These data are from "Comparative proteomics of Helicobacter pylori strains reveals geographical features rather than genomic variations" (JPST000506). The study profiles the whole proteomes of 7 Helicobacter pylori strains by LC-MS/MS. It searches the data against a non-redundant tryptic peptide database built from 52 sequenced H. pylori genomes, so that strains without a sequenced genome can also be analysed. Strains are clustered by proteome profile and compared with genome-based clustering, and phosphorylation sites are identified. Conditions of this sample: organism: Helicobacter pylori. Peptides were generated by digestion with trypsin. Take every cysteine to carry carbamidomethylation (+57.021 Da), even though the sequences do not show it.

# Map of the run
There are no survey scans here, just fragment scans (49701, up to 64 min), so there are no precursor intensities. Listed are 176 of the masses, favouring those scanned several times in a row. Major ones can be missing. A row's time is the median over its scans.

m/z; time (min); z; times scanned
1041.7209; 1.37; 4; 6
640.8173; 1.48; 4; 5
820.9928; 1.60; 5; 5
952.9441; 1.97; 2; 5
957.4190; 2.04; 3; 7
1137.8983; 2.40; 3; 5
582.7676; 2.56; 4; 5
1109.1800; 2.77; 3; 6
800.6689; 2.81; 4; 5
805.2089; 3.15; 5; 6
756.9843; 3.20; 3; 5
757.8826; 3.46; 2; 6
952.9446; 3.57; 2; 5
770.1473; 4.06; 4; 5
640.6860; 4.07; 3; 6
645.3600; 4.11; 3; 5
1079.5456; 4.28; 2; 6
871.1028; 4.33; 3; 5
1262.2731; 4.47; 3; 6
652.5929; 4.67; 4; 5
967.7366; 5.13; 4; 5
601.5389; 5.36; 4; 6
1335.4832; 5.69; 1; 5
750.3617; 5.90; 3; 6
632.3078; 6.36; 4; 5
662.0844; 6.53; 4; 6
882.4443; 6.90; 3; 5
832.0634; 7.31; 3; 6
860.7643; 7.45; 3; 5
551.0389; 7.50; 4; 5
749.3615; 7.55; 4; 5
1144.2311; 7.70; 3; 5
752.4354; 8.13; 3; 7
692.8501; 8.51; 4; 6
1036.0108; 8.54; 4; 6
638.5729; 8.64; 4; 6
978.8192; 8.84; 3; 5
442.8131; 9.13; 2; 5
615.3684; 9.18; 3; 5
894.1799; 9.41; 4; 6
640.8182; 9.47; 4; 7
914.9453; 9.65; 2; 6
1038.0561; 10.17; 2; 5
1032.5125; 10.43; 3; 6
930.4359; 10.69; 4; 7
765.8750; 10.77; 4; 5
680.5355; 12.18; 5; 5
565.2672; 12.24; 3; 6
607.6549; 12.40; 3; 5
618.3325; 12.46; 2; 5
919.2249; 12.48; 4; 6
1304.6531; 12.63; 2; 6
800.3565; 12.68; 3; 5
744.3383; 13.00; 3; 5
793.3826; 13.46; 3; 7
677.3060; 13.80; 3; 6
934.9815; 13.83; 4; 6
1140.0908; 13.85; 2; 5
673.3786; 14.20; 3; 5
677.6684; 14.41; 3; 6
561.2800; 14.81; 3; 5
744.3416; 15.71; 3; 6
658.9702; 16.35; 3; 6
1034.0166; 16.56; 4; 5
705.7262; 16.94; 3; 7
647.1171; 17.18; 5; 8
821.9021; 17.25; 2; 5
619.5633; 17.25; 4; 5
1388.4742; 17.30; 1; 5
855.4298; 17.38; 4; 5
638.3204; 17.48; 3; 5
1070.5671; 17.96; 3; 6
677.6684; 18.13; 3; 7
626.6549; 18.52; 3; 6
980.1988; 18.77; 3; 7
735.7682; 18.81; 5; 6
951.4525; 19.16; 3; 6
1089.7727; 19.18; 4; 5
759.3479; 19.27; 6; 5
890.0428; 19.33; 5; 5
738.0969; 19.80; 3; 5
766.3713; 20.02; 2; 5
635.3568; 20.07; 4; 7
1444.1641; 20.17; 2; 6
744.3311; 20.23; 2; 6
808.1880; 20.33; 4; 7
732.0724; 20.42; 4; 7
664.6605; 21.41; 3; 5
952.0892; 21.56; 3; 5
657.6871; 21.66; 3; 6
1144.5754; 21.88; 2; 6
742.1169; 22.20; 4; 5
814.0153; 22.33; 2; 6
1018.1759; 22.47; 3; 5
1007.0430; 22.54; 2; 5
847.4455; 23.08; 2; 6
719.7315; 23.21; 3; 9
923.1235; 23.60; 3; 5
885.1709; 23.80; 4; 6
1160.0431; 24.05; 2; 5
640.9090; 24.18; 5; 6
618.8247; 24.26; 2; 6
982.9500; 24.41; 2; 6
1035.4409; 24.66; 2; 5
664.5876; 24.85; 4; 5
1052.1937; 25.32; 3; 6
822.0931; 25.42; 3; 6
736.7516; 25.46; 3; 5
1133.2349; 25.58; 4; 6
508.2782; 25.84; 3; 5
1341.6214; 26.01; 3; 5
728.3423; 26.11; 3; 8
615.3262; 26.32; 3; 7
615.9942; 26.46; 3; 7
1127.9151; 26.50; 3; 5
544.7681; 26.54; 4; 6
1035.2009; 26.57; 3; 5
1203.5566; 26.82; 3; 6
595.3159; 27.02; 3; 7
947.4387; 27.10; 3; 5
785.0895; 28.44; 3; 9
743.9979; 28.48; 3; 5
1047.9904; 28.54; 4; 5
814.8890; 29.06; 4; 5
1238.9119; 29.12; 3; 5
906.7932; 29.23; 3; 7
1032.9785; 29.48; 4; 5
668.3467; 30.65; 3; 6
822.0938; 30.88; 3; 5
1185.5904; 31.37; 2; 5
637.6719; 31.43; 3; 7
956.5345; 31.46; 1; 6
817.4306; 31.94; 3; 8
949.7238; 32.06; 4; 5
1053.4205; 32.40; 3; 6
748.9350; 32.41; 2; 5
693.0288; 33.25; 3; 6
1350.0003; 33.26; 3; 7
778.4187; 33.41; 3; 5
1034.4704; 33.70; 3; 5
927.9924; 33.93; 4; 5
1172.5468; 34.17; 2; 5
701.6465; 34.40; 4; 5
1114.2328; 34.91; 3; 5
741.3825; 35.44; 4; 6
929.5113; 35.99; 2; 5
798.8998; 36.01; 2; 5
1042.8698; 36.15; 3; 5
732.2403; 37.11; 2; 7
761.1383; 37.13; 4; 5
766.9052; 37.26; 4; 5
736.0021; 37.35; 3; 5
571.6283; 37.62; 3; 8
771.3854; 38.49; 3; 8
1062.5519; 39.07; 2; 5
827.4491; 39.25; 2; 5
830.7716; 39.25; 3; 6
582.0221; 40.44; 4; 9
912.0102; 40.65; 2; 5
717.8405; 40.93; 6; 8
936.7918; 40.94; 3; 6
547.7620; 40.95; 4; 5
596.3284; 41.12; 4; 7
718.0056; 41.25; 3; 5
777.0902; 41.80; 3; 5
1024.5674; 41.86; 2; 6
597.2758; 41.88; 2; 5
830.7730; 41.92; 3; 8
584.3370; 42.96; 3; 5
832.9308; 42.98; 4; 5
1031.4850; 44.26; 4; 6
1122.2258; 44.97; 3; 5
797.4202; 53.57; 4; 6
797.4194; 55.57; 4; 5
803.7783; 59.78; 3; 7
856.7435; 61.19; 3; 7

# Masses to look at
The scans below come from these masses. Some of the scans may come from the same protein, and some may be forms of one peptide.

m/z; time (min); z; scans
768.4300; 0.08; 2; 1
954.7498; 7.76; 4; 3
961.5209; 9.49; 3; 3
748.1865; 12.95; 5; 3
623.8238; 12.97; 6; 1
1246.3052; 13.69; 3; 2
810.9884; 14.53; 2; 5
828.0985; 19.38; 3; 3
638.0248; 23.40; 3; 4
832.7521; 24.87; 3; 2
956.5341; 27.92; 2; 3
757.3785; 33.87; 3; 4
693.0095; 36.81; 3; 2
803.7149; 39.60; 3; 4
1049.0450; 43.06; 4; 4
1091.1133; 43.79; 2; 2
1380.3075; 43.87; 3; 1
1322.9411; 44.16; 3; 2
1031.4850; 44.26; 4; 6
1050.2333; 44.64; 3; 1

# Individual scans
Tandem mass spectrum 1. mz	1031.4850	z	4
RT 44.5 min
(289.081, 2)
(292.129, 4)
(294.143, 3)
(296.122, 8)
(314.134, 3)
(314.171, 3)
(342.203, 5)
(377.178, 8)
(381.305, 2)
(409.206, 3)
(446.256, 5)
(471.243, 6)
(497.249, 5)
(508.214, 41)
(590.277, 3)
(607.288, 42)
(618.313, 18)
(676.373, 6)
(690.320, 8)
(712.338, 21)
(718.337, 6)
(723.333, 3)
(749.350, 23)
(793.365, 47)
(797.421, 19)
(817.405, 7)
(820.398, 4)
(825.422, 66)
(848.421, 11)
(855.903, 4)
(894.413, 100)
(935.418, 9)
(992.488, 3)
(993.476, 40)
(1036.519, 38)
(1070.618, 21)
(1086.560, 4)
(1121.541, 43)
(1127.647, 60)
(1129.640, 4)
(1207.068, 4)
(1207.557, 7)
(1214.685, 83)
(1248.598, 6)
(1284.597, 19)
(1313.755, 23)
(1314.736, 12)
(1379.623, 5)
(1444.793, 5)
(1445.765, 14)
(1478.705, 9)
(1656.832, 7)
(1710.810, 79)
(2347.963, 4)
Interpretation: RDPQTNLPNPDMVWDFWSNVPESLYQVTWVMSDR [fairly high]
Annotated peaks:
y(7): 894.41
y(14): 1710.81
b(7): 825.42
y(6): 793.37
y(9): 1121.54
y(5): 607.29
y(4): 508.21
y(8): 993.48
b(9): 1036.52
b(6): 712.34
y(10): 1284.60
a(7): 797.42
b(13): 1478.71
b(12)++: 690.32
int(PES-H2O): 296.12
y(3): 377.18
int(PESLYQ): 718.34
b(11): 1248.60
b(12): 1379.62
b(4): 497.25
b(20)++: 1207.07
int(YQ): 292.13
y(14)++: 855.90
int(PES): 314.13
Probably mixed in: DLIEFMVSGPVVVMVLEGK, 2+, precursor 1031.55. Ions: b(3) 342.20, b(4) 471.24, b(5) 618.31, y(6) 676.37, b(6) 749.35, b(7) 848.42, y(11) 1127.65, y(12) 1214.69, y(13) 1313.76, y(14) 1444.79

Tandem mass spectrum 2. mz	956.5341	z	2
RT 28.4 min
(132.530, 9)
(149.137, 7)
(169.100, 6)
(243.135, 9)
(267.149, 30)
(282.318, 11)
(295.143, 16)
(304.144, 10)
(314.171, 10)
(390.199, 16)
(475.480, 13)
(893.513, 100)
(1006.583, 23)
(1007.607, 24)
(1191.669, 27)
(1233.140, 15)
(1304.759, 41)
Interpretation: FFLEALNALGTTQFVLK [fairly high]
Annotated peaks:
y(8): 893.51
y(12): 1304.76
a(2): 267.15
y(11): 1191.67
y(9): 1006.58
int(FLE): 390.20
b(2): 295.14
int(LEA): 314.17
int(LE): 243.14

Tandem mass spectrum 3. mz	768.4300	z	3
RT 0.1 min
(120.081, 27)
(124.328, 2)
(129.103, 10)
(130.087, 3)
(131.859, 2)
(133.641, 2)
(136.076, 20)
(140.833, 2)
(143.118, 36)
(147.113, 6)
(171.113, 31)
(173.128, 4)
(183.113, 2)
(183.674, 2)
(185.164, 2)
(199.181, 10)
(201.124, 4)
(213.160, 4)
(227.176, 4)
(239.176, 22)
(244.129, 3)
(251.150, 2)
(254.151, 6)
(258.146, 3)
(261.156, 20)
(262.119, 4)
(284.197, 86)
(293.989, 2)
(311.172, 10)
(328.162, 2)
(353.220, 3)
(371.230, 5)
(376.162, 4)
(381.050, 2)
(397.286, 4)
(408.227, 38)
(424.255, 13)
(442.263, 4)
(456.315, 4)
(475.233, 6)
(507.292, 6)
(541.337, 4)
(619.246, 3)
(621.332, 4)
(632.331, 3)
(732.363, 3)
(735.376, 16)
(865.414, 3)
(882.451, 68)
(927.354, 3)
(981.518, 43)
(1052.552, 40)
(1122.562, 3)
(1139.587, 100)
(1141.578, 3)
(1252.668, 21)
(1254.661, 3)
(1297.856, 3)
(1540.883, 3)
Interpretation: TKSHWKGLLLSAVFNNVFNK [high]
Annotated peaks:
y(10): 1139.59
int(GLL): 284.20
y(7): 882.45
y(8): 981.52
y(9): 1052.55
y(3): 408.23
int(GL-CO): 143.12
int(GL): 171.11
imm F: 120.08
y(11): 1252.67
y(2): 261.16
y(6): 735.38
int(LL-CO): 199.18
y(1)-H2O: 129.10
y(5)++: 311.17
y(4): 507.29
int(VFNN): 475.23
y(4)++: 254.15
y(1): 147.11
int(LSAV): 371.23
y(5): 621.33
int(LS): 201.12
int(FN): 262.12
int(LS-CO): 173.13
int(LL): 227.18
int(FNN): 376.16
int(SAV): 258.15
y(7)-NH3: 865.41
y(1)-NH3: 130.09
y(2)-NH3: 244.13
y(10)-NH3: 1122.56
int(LS-H2O): 183.11
int(NNV): 328.16

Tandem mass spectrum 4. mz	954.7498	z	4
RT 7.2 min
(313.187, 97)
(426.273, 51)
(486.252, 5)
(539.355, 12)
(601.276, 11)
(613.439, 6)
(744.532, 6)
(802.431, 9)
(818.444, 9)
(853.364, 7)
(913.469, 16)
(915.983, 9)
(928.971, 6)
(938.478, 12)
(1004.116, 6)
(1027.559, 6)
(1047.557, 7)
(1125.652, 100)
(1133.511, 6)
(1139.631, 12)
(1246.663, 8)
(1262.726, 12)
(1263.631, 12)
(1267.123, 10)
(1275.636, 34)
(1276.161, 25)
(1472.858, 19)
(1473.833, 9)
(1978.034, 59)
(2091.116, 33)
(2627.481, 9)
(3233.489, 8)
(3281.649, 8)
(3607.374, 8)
Interpretation: NVVLIDSGDLLQGNSAELFNDEPIHPLILAENDLK [fairly high]
Annotated peaks:
y(10): 1125.65
b(3): 313.19
y(17): 1978.03
b(4): 426.27
y(18): 2091.12
y(13): 1472.86
b(9): 913.47
y(11): 1262.73
b(5): 539.36
b(11): 1139.63
y(5)-NH3: 601.28
y(7): 802.43
y(16)++: 915.98

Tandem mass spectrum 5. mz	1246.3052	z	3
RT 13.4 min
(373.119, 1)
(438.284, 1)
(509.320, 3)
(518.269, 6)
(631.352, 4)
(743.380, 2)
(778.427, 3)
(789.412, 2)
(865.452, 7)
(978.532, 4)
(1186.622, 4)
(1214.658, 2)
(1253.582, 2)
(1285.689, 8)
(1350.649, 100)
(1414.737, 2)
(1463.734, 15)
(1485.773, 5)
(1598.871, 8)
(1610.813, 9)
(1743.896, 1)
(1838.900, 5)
Interpretation: APALRPTQTSYVAEIGSGVEVFLPCDLSFLGQASR [fairly high]
Annotated peaks:
y(12): 1350.65
y(13): 1463.73
y(14): 1610.81
b(12): 1285.69
y(8): 865.45
y(5): 518.27
y(16): 1838.90
b(14): 1485.77
b(11): 1186.62
y(9): 978.53
y(6): 631.35
y(7): 778.43
b(5): 509.32
y(11): 1253.58
int(PALR): 438.28
int(PCD): 373.12

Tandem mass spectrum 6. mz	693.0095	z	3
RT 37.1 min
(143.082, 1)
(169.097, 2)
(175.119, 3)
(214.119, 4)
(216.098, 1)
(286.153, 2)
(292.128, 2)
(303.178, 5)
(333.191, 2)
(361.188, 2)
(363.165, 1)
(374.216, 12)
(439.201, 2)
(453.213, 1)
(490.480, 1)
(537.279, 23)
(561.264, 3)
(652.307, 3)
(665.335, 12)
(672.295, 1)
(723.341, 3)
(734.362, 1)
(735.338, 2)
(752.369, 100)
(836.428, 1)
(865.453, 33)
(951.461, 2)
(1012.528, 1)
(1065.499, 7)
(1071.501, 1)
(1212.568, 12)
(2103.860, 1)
Interpretation: AAAFYQALDNFISQYAQR [high]
Annotated peaks:
y(6): 752.37
y(7): 865.45
y(4): 537.28
y(3): 374.22
y(5): 665.34
b(11): 1212.57
b(10): 1065.50
y(2): 303.18
b(3): 214.12
y(1): 175.12
b(6): 652.31
b(7): 723.34
y(6)-NH3: 735.34
a(4): 333.19
b(9): 951.46
int(YQ): 292.13
b(4): 361.19
int(FYQ): 439.20
y(2)-NH3: 286.15
b(8): 836.43
y(8): 1012.53
int(SQ): 216.10
b(2): 143.08
y(6)-H2O: 734.36
int(AAFY): 453.21
int(YQA): 363.17

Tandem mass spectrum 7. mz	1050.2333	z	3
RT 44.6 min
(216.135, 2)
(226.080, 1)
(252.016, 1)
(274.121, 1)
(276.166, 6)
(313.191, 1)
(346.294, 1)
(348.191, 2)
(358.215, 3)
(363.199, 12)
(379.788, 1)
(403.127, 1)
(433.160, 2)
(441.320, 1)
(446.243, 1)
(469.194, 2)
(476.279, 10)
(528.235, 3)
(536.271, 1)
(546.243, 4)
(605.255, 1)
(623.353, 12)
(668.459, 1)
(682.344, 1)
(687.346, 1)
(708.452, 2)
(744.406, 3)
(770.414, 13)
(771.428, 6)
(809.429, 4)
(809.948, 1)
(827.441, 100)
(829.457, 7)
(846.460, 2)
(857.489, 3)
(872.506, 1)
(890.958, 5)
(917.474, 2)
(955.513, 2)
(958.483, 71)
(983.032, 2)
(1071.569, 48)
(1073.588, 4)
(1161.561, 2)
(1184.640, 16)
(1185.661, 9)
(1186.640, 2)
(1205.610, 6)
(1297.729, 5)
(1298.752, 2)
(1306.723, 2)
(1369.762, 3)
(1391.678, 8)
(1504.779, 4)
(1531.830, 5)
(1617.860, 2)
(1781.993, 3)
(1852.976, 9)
Interpretation: ESTDISKPIFSWILYALLLM(ox)GFFISAR(me) [very low]
Annotated peaks:
y(8): 958.48
y(9): 1071.57
y(10): 1184.64
y(20)-H2O++: 1185.66
b(12): 1391.68
b(11): 1205.61
b(15)++: 890.96
y(11): 1297.73
y(13): 1531.83
b(14)++: 809.43
b(13): 1504.78
b(5): 546.24
int(PIF): 358.22
b(5)-H2O: 528.24
int(PIFSWI): 744.41
b(16)-H2O++: 917.47
int(SK): 216.14
int(IFS): 348.19
b(14): 1617.86
b(4): 433.16
b(17)++: 983.03
b(12)-H2O++: 687.35
int(SW): 274.12

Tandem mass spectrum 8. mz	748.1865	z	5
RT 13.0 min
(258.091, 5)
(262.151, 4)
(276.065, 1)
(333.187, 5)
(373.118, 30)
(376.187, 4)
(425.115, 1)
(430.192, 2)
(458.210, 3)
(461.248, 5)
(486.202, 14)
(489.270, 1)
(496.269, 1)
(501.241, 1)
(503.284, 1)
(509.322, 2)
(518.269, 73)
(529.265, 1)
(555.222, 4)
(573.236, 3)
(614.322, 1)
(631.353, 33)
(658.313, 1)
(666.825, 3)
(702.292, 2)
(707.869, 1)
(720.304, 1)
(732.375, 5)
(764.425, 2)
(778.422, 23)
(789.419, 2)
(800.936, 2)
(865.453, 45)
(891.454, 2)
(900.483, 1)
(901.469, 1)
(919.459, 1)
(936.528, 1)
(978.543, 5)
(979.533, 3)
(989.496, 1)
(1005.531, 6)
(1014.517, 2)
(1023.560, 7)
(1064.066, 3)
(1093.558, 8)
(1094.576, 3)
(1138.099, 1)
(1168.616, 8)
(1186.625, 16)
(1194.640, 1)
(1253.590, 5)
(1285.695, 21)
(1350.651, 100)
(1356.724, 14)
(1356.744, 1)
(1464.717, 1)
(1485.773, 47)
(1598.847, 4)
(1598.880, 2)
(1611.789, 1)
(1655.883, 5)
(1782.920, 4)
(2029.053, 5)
The same neutral mass as scan 5, at another charge and at about the same time. Recurring here: scan 5's b(14), y(5), y(6), y(7), y(8), y(9), y(11) and y(12).
Interpretation: APALRPTQTSYVAEIGSGVEVFLPCDLSFLGQASR [high]
Annotated peaks:
y(12): 1350.65
y(5): 518.27
b(14): 1485.77
y(8): 865.45
y(6): 631.35
int(PCD): 373.12
y(7): 778.42
b(12): 1285.70
b(11): 1186.63
b(13): 1356.72
int(LPCD): 486.20
b(11)-H2O: 1168.62
y(10): 1093.56
b(10): 1023.56
y(4): 461.25
y(9): 978.54
y(11): 1253.59
y(3): 333.19
b(16): 1655.88
int(PC): 258.09
y(13)++: 732.38
b(18)-NH3: 1782.92
b(15): 1598.85
y(2): 262.15
int(EVF): 376.19
b(21)++: 1064.07
int(PCDLS): 573.24
y(12)-H2O++: 666.83
b(5): 509.32
b(18)-H2O++: 891.45
b(20)++: 1014.52
y(18)-NH3++: 989.50
b(10)-H2O++: 503.28
b(9): 936.53
int(CD): 276.07
y(6)-NH3: 614.32
y(5)-NH3: 501.24
b(18)++: 900.48
int(PCDLSF): 720.30
int(EVFL): 489.27

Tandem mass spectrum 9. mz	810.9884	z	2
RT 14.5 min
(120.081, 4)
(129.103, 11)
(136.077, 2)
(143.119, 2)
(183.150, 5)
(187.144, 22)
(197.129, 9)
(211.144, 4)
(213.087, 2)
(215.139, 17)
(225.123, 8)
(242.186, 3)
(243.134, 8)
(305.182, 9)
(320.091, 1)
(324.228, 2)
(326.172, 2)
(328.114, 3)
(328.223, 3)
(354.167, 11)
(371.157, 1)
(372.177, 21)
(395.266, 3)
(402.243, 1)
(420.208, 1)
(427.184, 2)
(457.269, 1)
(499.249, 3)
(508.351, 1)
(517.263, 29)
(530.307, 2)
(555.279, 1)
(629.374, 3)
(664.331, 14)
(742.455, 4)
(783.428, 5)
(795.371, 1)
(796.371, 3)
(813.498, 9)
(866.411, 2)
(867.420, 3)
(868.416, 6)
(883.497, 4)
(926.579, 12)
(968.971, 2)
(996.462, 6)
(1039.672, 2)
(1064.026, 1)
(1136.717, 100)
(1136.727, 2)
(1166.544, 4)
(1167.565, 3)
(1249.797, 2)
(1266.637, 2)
Interpretation: ELEIPIIALVQLNR [high]
Annotated peaks:
y(10): 1136.72
b(3): 372.18
a(2): 215.14
y(8): 926.58
b(3)-H2O: 354.17
y(7): 813.50
b(2): 243.13
b(2)-H2O: 225.12
int(IP-CO): 183.15
y(6): 742.46
int(IP): 211.14
y(5): 629.37
int(PIIA): 395.27
y(9): 1039.67
y(4): 530.31
y(11): 1249.80
int(IPI): 324.23
y(3): 402.24
int(PIIAL): 508.35

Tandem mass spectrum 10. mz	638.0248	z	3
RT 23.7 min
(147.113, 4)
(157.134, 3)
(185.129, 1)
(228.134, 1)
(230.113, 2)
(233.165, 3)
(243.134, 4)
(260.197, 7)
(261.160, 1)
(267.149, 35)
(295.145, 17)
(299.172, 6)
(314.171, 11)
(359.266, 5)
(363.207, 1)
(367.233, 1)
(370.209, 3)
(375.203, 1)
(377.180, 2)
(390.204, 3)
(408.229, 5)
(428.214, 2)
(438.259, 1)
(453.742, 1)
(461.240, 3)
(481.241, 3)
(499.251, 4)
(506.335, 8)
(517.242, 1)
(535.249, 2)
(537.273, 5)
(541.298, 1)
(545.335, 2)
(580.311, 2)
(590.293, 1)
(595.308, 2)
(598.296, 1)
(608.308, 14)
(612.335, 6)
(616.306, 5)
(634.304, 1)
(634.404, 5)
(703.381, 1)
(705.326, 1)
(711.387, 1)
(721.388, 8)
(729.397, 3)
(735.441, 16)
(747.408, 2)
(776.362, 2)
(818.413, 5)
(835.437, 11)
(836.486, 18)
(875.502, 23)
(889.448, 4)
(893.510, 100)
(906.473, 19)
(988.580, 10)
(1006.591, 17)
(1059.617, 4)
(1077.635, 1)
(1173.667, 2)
Same neutral mass as scan 2, in a different charge state, but 5 min earlier. Recurring here: scan 2's b(2), y(8) and y(9).
Interpretation: FFLEALNALGTTQFVLK [high]
Annotated peaks:
y(8): 893.51
a(2): 267.15
y(8)-H2O: 875.50
b(8): 906.47
y(7): 836.49
y(9): 1006.59
b(2): 295.15
y(6): 735.44
b(5): 608.31
int(LEA): 314.17
b(7): 835.44
y(9)-H2O: 988.58
b(6): 721.39
y(4): 506.34
y(2): 260.20
int(ALN): 299.17
b(7)-NH3: 818.41
b(4): 537.27
y(3): 359.27
b(3): 408.23
int(LE): 243.13
b(8)-NH3: 889.45
y(10)-H2O: 1059.62
y(1): 147.11
int(AL-CO): 157.13
int(FL-CO): 233.17
int(FLE): 390.20
int(ALNA): 370.21
int(FLEA): 461.24
int(TQ): 230.11
int(EALN): 428.21
y(11)-H2O: 1173.67
a(5): 580.31
int(TQF): 377.18
b(5)-H2O: 590.29
int(FL): 261.16
b(6)-H2O: 703.38
y(10): 1077.64
int(AL): 185.13
int(LN): 228.13
int(QFV): 375.20

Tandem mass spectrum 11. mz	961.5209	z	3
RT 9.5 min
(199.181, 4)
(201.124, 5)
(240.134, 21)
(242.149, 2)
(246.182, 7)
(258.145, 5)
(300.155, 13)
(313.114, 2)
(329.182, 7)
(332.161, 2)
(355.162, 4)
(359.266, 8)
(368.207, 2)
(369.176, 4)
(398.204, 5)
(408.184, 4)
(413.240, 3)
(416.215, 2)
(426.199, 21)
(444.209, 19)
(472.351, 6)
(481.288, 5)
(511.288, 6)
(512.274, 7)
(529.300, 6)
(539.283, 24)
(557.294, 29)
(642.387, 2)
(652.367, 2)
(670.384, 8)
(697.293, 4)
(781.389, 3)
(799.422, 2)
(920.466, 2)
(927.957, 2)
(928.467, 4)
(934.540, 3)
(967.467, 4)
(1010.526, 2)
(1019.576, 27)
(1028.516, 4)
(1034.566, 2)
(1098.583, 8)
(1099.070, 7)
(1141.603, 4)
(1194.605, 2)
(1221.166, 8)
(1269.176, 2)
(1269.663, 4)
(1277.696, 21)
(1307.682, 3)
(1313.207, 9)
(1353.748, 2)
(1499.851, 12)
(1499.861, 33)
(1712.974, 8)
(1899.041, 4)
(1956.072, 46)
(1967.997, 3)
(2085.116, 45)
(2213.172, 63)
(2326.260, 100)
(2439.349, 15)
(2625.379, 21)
Interpretation: GSIADIIQEGWNVPNRIPYASELLVK [high]
Annotated peaks:
y(20): 2326.26
y(19): 2213.17
y(17): 1956.07
y(18): 2085.12
y(13): 1499.86
b(6): 557.29
y(9): 1019.58
b(6)-H2O: 539.28
b(3)-H2O: 240.13
y(22)++: 1277.70
b(5)-H2O: 426.20
b(5): 444.21
y(21): 2439.35
int(IAD): 300.16
y(23)++: 1313.21
b(7): 670.38
y(19)-NH3++: 1098.58
y(15): 1712.97
y(3): 359.27
b(4): 329.18
y(2): 246.18
a(6): 529.30
y(4): 472.35
int(SI): 201.12
b(3): 258.15
int(PNRI): 481.29
y(16): 1899.04
b(10)-NH3: 967.47
int(IADI): 413.24
b(7)-H2O: 652.37
a(7): 642.39
a(5): 416.22
int(PNR): 368.21
int(PYA): 332.16
y(22)-NH3++: 1269.18
int(IQ): 242.15

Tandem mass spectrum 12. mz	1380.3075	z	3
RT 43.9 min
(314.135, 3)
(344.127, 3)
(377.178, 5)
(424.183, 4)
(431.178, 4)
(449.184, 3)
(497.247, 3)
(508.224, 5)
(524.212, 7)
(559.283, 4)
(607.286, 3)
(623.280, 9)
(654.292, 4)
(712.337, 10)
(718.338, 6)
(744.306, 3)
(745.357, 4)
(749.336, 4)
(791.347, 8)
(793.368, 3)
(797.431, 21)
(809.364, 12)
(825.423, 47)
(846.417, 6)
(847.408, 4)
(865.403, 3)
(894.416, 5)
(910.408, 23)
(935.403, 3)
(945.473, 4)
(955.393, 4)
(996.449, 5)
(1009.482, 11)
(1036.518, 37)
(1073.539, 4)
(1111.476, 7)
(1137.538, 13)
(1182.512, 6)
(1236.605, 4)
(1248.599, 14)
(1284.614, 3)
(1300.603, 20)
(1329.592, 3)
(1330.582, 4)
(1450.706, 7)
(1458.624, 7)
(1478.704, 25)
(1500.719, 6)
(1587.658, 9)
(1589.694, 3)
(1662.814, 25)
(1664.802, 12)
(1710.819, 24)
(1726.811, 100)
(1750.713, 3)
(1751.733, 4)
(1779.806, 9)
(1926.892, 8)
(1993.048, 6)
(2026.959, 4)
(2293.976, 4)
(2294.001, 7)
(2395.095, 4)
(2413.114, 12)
Relative to scan 1, the neutral mass is about 15.99 Da heavier. Recurring here: that scan's b(4), b(6), b(7), b(9), b(11), b(13) and y(3). Moved by the same mass: scan 1's y(4) to 524.21, y(5) to 623.28, y(6) to 809.36, y(7) to 910.41, y(8) to 1009.48.
Interpretation: RDPQTNLPNPDMVWDFWSNVPESLYQVTWVM(ox)SDR [high]
Annotated peaks:
y(14): 1726.81
b(7): 825.42
b(9): 1036.52
y(14)-CH4SO: 1662.81
b(13): 1478.70
y(7): 910.41
a(7): 797.43
y(10): 1300.60
b(11): 1248.60
y(9): 1137.54
y(6): 809.36
b(20): 2413.11
b(14): 1664.80
y(8): 1009.48
b(6): 712.34
b(15): 1779.81
y(5): 623.28
y(6)-H2O: 791.35
b(16): 1926.89
y(4): 524.21
a(13): 1450.71
int(PESLYQ): 718.34
y(12): 1500.72
y(7)-CH4SO: 846.42
y(3): 377.18
int(PNPD): 424.18
int(PNPDMV): 654.29
b(20)-H2O: 2395.10
y(9)-CH4SO: 1073.54
y(5)-CH4SO: 559.28
y(17): 2026.96
y(10)-CH4SO: 1236.61
int(PES): 314.14
b(4): 497.25
int(PDM): 344.13
int(WDF): 449.18
int(PDMVWD): 744.31

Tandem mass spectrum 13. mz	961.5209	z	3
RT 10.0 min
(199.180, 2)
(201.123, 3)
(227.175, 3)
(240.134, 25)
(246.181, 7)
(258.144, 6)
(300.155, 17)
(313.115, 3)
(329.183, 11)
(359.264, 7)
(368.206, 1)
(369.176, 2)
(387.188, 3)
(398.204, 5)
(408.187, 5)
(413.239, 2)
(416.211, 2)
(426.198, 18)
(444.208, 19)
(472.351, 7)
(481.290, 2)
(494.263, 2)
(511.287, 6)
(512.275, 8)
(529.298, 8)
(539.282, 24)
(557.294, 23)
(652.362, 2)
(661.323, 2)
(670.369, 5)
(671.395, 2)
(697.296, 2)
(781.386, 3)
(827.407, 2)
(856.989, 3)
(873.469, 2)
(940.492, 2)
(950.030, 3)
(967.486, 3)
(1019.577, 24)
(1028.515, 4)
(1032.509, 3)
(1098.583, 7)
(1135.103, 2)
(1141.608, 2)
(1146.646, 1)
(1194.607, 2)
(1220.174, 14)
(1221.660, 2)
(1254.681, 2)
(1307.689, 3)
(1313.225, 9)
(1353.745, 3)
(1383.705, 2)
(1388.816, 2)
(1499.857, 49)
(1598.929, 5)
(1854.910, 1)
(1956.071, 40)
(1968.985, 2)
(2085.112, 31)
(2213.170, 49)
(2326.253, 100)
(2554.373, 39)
Same precursor as scan 11. Shared peaks include that scan's y(3), y(4), y(9), y(13), y(17), y(18), y(19) and y(20).
Interpretation: GSIADIIQEGWNVPNRIPYASELLVK [high]
Annotated peaks:
y(20): 2326.25
y(13): 1499.86
y(19): 2213.17
y(17): 1956.07
y(22): 2554.37
y(18): 2085.11
b(3)-H2O: 240.13
b(6)-H2O: 539.28
y(9): 1019.58
b(6): 557.29
b(5): 444.21
b(5)-H2O: 426.20
int(IAD): 300.16
y(21)++: 1220.17
b(4): 329.18
a(6): 529.30
y(2): 246.18
y(3): 359.26
y(4): 472.35
y(19)-NH3++: 1098.58
b(3): 258.14
y(14): 1598.93
y(15)++: 856.99
y(16)++: 950.03
int(II): 227.18
int(SI): 201.12
int(SIAD): 387.19
int(PYASEL): 661.32
b(13): 1383.71
int(IADI): 413.24
int(PNRI): 481.29
int(II-CO): 199.18
b(7)-H2O: 652.36
y(6)-NH3: 671.40
a(5): 416.21
int(PNR): 368.21

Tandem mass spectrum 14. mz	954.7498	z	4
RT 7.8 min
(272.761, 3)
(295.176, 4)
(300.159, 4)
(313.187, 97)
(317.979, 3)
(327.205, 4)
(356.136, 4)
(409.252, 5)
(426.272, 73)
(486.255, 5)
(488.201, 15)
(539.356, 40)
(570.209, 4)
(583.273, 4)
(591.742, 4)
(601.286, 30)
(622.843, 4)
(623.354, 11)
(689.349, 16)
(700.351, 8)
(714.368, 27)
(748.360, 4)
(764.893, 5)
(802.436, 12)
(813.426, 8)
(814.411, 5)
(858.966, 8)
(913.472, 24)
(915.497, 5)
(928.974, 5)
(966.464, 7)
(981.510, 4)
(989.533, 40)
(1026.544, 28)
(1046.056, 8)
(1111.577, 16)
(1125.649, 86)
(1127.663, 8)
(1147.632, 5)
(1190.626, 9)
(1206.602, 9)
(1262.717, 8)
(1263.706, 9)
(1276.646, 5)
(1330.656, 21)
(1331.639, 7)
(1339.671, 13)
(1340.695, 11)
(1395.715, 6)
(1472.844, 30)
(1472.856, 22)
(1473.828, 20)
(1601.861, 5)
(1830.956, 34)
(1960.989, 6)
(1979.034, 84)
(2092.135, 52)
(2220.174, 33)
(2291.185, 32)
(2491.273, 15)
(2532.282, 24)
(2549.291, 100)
Same precursor as scan 4. Recurring here: that scan's b(3), b(4), b(5), b(9), y(7), y(10), y(11) and y(13).
Interpretation: NVVLIDSGDLLQGNSAELFNDEPIHPLILAENDLK [high]
Annotated peaks:
y(23): 2549.29
b(3): 313.19
y(10): 1125.65
b(4): 426.27
b(5): 539.36
y(17)++: 989.53
y(16): 1830.96
y(19): 2220.17
y(20): 2291.19
y(5)-NH3: 601.29
y(13): 1472.84
b(10): 1026.54
b(9): 913.47
y(23)-NH3: 2532.28
y(24)-NH3++: 1330.66
y(6): 689.35
y(7): 802.44
y(11)-NH3++: 623.35
y(11): 1262.72
y(15)++: 858.97
y(18)++: 1046.06
y(25)++: 1395.72
y(17)-NH3: 1960.99
y(8): 915.50
y(14): 1601.86
b(4)-NH3: 409.25
b(3)-H2O: 295.18
y(11)-H2O++: 622.84

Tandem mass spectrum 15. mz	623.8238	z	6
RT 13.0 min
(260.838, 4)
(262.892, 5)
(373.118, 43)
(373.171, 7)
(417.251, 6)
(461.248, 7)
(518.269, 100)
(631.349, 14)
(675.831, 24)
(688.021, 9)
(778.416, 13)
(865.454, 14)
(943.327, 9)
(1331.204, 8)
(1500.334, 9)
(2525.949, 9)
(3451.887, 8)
Interpretation: APALRPTQTSYVAEIGSGVEVFLPCDLSFLGQASR at M+1 [low]
Annotated peaks:
y(5): 518.27
int(PCD): 373.12
y(12)++: 675.83
y(8): 865.45
y(6): 631.35
y(7): 778.42
int(SGVE): 373.17
y(4): 461.25

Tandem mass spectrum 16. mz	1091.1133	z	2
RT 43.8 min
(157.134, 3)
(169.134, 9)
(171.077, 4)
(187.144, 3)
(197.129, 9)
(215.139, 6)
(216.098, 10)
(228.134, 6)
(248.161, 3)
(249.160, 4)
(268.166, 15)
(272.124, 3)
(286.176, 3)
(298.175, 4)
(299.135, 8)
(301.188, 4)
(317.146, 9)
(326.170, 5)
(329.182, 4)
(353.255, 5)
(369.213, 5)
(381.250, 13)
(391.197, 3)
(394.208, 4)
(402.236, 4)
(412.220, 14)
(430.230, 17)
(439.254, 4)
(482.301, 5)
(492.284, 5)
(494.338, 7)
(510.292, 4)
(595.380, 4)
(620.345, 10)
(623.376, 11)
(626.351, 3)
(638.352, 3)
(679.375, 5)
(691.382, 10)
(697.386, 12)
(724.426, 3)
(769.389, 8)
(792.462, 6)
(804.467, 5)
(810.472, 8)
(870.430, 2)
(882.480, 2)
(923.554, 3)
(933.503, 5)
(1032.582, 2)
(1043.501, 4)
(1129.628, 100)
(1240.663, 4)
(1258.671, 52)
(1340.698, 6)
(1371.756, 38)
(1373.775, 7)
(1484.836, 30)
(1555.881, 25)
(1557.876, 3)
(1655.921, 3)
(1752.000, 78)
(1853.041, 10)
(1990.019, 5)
Interpretation: SGAITPVALLEPVEIAGAMITK [high]
Annotated peaks:
y(11): 1129.63
y(17): 1752.00
y(12): 1258.67
y(13): 1371.76
y(14): 1484.84
y(15): 1555.88
b(5): 430.23
int(PVA): 268.17
b(5)-H2O: 412.22
int(PVAL): 381.25
b(8): 697.39
int(PVALLE): 623.38
y(6): 620.35
b(3): 216.10
y(18): 1853.04
y(7): 691.38
int(PV-CO): 169.13
int(PV): 197.13
b(9): 810.47
int(PVALL): 494.34
int(IT): 215.14
b(9)-H2O: 792.46
int(EPV): 326.17
b(8)-H2O: 679.38
int(TPVA): 369.21
y(9): 933.50
y(8): 804.47
y(4): 492.28
int(PVEIA): 510.29
b(4): 329.18
int(LEPV): 439.25
int(TPV): 298.18
a(4): 301.19
a(5): 402.24
y(12)-H2O: 1240.66
b(7): 626.35
y(2): 248.16
int(AIT): 286.18
int(IT-CO): 187.14
b(10): 923.55
y(10): 1032.58

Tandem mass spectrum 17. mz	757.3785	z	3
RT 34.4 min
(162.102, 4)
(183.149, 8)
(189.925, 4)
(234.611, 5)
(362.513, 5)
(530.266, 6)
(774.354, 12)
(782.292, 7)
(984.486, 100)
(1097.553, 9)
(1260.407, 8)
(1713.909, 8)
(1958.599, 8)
Interpretation: MDTQTLQNQIIPIFMSFDK [low]
Annotated peaks:
y(8): 984.49
y(6): 774.35
y(9): 1097.55

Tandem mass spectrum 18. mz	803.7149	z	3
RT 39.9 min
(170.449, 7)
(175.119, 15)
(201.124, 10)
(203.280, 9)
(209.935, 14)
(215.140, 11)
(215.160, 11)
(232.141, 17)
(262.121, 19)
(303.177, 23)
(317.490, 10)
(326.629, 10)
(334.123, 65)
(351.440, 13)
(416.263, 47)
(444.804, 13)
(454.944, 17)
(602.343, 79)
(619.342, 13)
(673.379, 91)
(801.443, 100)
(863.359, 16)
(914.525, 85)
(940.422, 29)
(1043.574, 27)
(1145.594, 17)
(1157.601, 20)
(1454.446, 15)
Interpretation: M(ox)WSLDDVFNQNELQAWLQR [high]
Annotated peaks:
y(6): 801.44
y(5): 673.38
y(7): 914.53
y(4): 602.34
b(2): 334.12
y(3): 416.26
y(8): 1043.57
y(2): 303.18
y(9): 1157.60
int(FN): 262.12
b(7): 863.36
y(1): 175.12
int(SL): 201.12

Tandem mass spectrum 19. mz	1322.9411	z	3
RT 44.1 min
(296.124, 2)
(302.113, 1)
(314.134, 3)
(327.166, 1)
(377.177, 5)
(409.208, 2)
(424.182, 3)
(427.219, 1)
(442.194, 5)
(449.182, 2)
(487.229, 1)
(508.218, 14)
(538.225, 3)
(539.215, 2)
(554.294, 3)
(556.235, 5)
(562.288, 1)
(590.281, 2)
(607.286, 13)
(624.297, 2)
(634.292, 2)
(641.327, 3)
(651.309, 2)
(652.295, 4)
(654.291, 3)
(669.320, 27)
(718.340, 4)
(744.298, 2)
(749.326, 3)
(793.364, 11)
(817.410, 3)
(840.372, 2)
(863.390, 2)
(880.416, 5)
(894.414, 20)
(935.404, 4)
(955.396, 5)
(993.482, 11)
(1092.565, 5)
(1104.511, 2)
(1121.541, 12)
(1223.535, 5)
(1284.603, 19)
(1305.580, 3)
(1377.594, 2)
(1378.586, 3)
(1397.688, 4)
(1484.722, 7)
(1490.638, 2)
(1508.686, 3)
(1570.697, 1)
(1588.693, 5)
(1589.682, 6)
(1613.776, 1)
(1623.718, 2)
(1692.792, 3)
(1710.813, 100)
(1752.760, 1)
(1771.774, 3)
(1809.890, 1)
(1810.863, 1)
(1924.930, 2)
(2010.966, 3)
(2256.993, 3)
Against scan 1, this peptide measures about 156.11 Da lighter. Recurring here: scan 1's y(4), y(5), y(6), y(7), y(8), y(9), y(10) and y(14). Moved by the same mass: scan 1's b(6) to 556.24 (b(5) here), b(7) to 669.32 (b(6) here), b(9) to 880.42 (b(8) here), b(12) to 1223.54 (b(11) here).
Interpretation: DPQTNLPNPDMVWDFWSNVPESLYQVTWVMSDR [fairly high]
Annotated peaks:
y(14): 1710.81
b(6): 669.32
y(7): 894.41
y(10): 1284.60
y(4): 508.22
y(5): 607.29
y(9): 1121.54
y(6): 793.36
y(8): 993.48
y(12): 1484.72
b(8): 880.42
b(11): 1223.54
b(5): 556.24
y(3): 377.18
b(4): 442.19
y(11): 1397.69
int(PESLYQ): 718.34
b(6)-NH3: 652.30
b(12)-NH3: 1305.58
int(PNPDMV): 654.29
int(PQTNL): 554.29
b(19): 2256.99
y(17): 2010.97
b(5)-H2O: 538.23
a(6): 641.33
b(4)-H2O: 424.18
int(PES): 314.13
y(14)-H2O: 1692.79
b(13): 1508.69
int(PDMVWD): 744.30
b(14): 1623.72
b(8)-NH3: 863.39
b(6)-H2O: 651.31
b(5)-NH3: 539.22
y(10)-NH3++: 634.29
int(PES-H2O): 296.12
int(WDF): 449.18
int(PESLY): 590.28
y(9)-NH3: 1104.51
int(PESL): 427.22
int(PQT): 327.17
y(13): 1613.78
int(WSNV): 487.23
b(15)-H2O: 1752.76
int(WD): 302.11
y(15): 1809.89

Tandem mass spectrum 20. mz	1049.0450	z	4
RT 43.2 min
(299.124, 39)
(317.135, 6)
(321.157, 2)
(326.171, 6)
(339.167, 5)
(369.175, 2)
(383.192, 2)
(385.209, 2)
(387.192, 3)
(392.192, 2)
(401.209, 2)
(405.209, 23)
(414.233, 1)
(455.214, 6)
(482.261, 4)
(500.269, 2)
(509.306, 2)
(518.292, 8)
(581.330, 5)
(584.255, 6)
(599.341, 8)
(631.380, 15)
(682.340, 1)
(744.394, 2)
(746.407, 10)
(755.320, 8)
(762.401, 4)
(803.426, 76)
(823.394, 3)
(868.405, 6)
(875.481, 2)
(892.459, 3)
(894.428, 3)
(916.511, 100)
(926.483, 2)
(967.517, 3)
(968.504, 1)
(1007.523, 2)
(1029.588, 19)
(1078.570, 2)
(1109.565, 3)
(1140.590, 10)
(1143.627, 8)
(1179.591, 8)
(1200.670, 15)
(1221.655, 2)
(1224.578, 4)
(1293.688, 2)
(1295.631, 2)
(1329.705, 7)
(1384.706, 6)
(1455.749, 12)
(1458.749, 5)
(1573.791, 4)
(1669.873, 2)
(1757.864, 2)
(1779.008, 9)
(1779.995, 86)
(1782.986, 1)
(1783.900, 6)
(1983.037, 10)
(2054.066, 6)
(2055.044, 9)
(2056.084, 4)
Interpretation: VVGETIYLTAIQEDSHIIAPASTPIDEEGNILGDLIETR [high]
Annotated peaks:
y(8): 916.51
y(7): 803.43
y(3): 405.21
y(9): 1029.59
y(5): 631.38
y(11): 1200.67
y(6): 746.41
b(18): 1983.04
y(10): 1143.63
b(6): 599.34
y(4): 518.29
y(12): 1329.71
int(PID): 326.17
b(19): 2054.07
y(16): 1783.90
int(PIDE): 455.21
int(PIDEE): 584.26
b(6)-H2O: 581.33
y(13): 1458.75
y(14): 1573.79
b(7): 762.40
y(16)++: 892.46
y(3)-H2O: 387.19
b(8): 875.48
b(7)-H2O: 744.39
b(4): 385.21
b(17)-H2O++: 926.48
int(TAIQ): 414.23

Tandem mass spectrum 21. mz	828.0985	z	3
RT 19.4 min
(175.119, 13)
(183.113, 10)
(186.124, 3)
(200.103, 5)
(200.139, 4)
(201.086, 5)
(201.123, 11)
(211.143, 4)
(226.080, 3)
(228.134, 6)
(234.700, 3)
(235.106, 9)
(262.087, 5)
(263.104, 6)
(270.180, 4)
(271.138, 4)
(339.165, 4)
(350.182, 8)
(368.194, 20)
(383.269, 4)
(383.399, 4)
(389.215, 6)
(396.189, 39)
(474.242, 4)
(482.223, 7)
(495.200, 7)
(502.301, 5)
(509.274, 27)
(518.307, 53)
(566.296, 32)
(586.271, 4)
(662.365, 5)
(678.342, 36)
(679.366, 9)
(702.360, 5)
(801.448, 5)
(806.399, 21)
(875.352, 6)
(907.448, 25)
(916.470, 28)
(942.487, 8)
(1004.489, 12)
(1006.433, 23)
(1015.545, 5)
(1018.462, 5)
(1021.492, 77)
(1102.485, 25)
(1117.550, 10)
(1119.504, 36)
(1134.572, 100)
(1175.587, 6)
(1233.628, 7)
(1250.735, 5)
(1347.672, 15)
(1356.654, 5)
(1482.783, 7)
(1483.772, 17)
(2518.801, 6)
Interpretation: unassigned

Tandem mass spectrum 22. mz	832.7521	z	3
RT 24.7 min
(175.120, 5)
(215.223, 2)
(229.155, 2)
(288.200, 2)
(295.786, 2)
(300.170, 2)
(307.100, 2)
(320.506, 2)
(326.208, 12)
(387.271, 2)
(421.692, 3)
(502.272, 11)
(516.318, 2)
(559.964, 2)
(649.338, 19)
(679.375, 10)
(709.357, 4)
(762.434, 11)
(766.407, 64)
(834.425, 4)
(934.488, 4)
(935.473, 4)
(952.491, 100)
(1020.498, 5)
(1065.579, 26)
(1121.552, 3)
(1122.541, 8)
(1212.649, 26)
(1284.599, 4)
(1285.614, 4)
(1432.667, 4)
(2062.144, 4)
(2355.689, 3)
Interpretation: TPPHIYPEWYFLWSYEVLR [high]
Annotated peaks:
y(7): 952.49
y(6): 766.41
y(8): 1065.58
y(9): 1212.65
y(5): 679.38
y(1): 175.12
b(6): 709.36
y(7)-H2O: 934.49
b(10): 1284.60
b(8): 935.47
b(9): 1121.55
y(4): 516.32
int(LW): 300.17
y(2): 288.20
y(3): 387.27

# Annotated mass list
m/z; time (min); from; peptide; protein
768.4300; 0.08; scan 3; TKSHWKGLLLSAVFNNVFNK; TonB-dependent receptor (A0A1W0VMK4)
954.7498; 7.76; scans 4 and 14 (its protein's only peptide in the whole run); NVVLIDSGDLLQGNSAELFNDEPIHPLILAENDLK; Bifunctional metallophosphatase/5'-nucleotidase (A0A7K1NYW2) (rests on one peptide)
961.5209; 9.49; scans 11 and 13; GSIADIIQEGWNVPNRIPYASELLVK; rpoBC
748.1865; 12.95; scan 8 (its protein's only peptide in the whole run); APALRPTQTSYVAEIGSGVEVFLPCDLSFLGQASR; Uncharacterized protein (A0ABD6QXL8) (rests on one peptide)
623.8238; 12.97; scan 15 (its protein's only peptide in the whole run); APALRPTQTSYVAEIGSGVEVFLPCDLSFLGQASR at M+1 (uncertain); Uncharacterized protein (A0ABD6QXL8), if the peptide is right (rests on one peptide)
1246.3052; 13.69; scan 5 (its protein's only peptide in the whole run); APALRPTQTSYVAEIGSGVEVFLPCDLSFLGQASR; Uncharacterized protein (A0ABD6QXL8) (rests on one peptide)
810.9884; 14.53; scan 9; ELEIPIIALVQLNR; Replicative DNA helicase (A0A6F8EFF1)
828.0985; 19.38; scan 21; unknown; -
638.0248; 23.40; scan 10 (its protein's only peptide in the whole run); FFLEALNALGTTQFVLK; a variant or close relative of dnaN (rests on one peptide)
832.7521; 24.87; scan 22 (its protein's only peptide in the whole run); TPPHIYPEWYFLWSYEVLR; Ubiquinol cytochrome C oxidoreductase (A0A1A9HAD8) (rests on one peptide)
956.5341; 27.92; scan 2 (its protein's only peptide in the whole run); FFLEALNALGTTQFVLK; a variant or close relative of dnaN (rests on one peptide)
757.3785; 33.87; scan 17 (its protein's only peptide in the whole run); MDTQTLQNQIIPIFMSFDK (uncertain); Glycosyltransferase family 8 protein (A0A7K1P2F0), if the peptide is right (rests on one peptide)
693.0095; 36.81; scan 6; AAAFYQALDNFISQYAQR; TonB-dependent receptor (A0A1W0VMK4)
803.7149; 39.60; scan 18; M(ox)WSLDDVFNQNELQAWLQR; a variant or close relative of ligA
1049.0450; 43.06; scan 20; VVGETIYLTAIQEDSHIIAPASTPIDEEGNILGDLIETR; rpoBC
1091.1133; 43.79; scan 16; SGAITPVALLEPVEIAGAMITK; a variant or close relative of ligA
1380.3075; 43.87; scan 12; RDPQTNLPNPDMVWDFWSNVPESLYQVTWVM(ox)SDR; katA
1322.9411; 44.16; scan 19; DPQTNLPNPDMVWDFWSNVPESLYQVTWVMSDR; katA
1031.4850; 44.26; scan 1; RDPQTNLPNPDMVWDFWSNVPESLYQVTWVMSDR; katA
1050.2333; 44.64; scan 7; ESTDISKPIFSWILYALLLM(ox)GFFISAR(me) (only a guess); DUF1523 domain-containing protein (A0AAN1JZJ0), if the peptide is right

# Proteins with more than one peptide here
- Scans 1, 12 and 19: 2 peptides of Catalase (katA, Q9ZKX5). These scans cover residues 151-184 of its 505 residues.
- Scans 3 and 6: 2 peptides of TonB-dependent receptor (C2R92_07710, A0A1W0VMK4). These scans cover residues 578-595 and 732-751 of its 791 residues.
- Scans 11, 13 and 20: 2 peptides of Bifunctional DNA-directed RNA polymerase subunit beta-beta' (rpoBC, O25806). These scans cover residues 613-651 and 2423-2448 of its 2890 residues.
- Scans 16 and 18: 2 peptides of DNA ligase (ligA, O25336) or of its close relatives.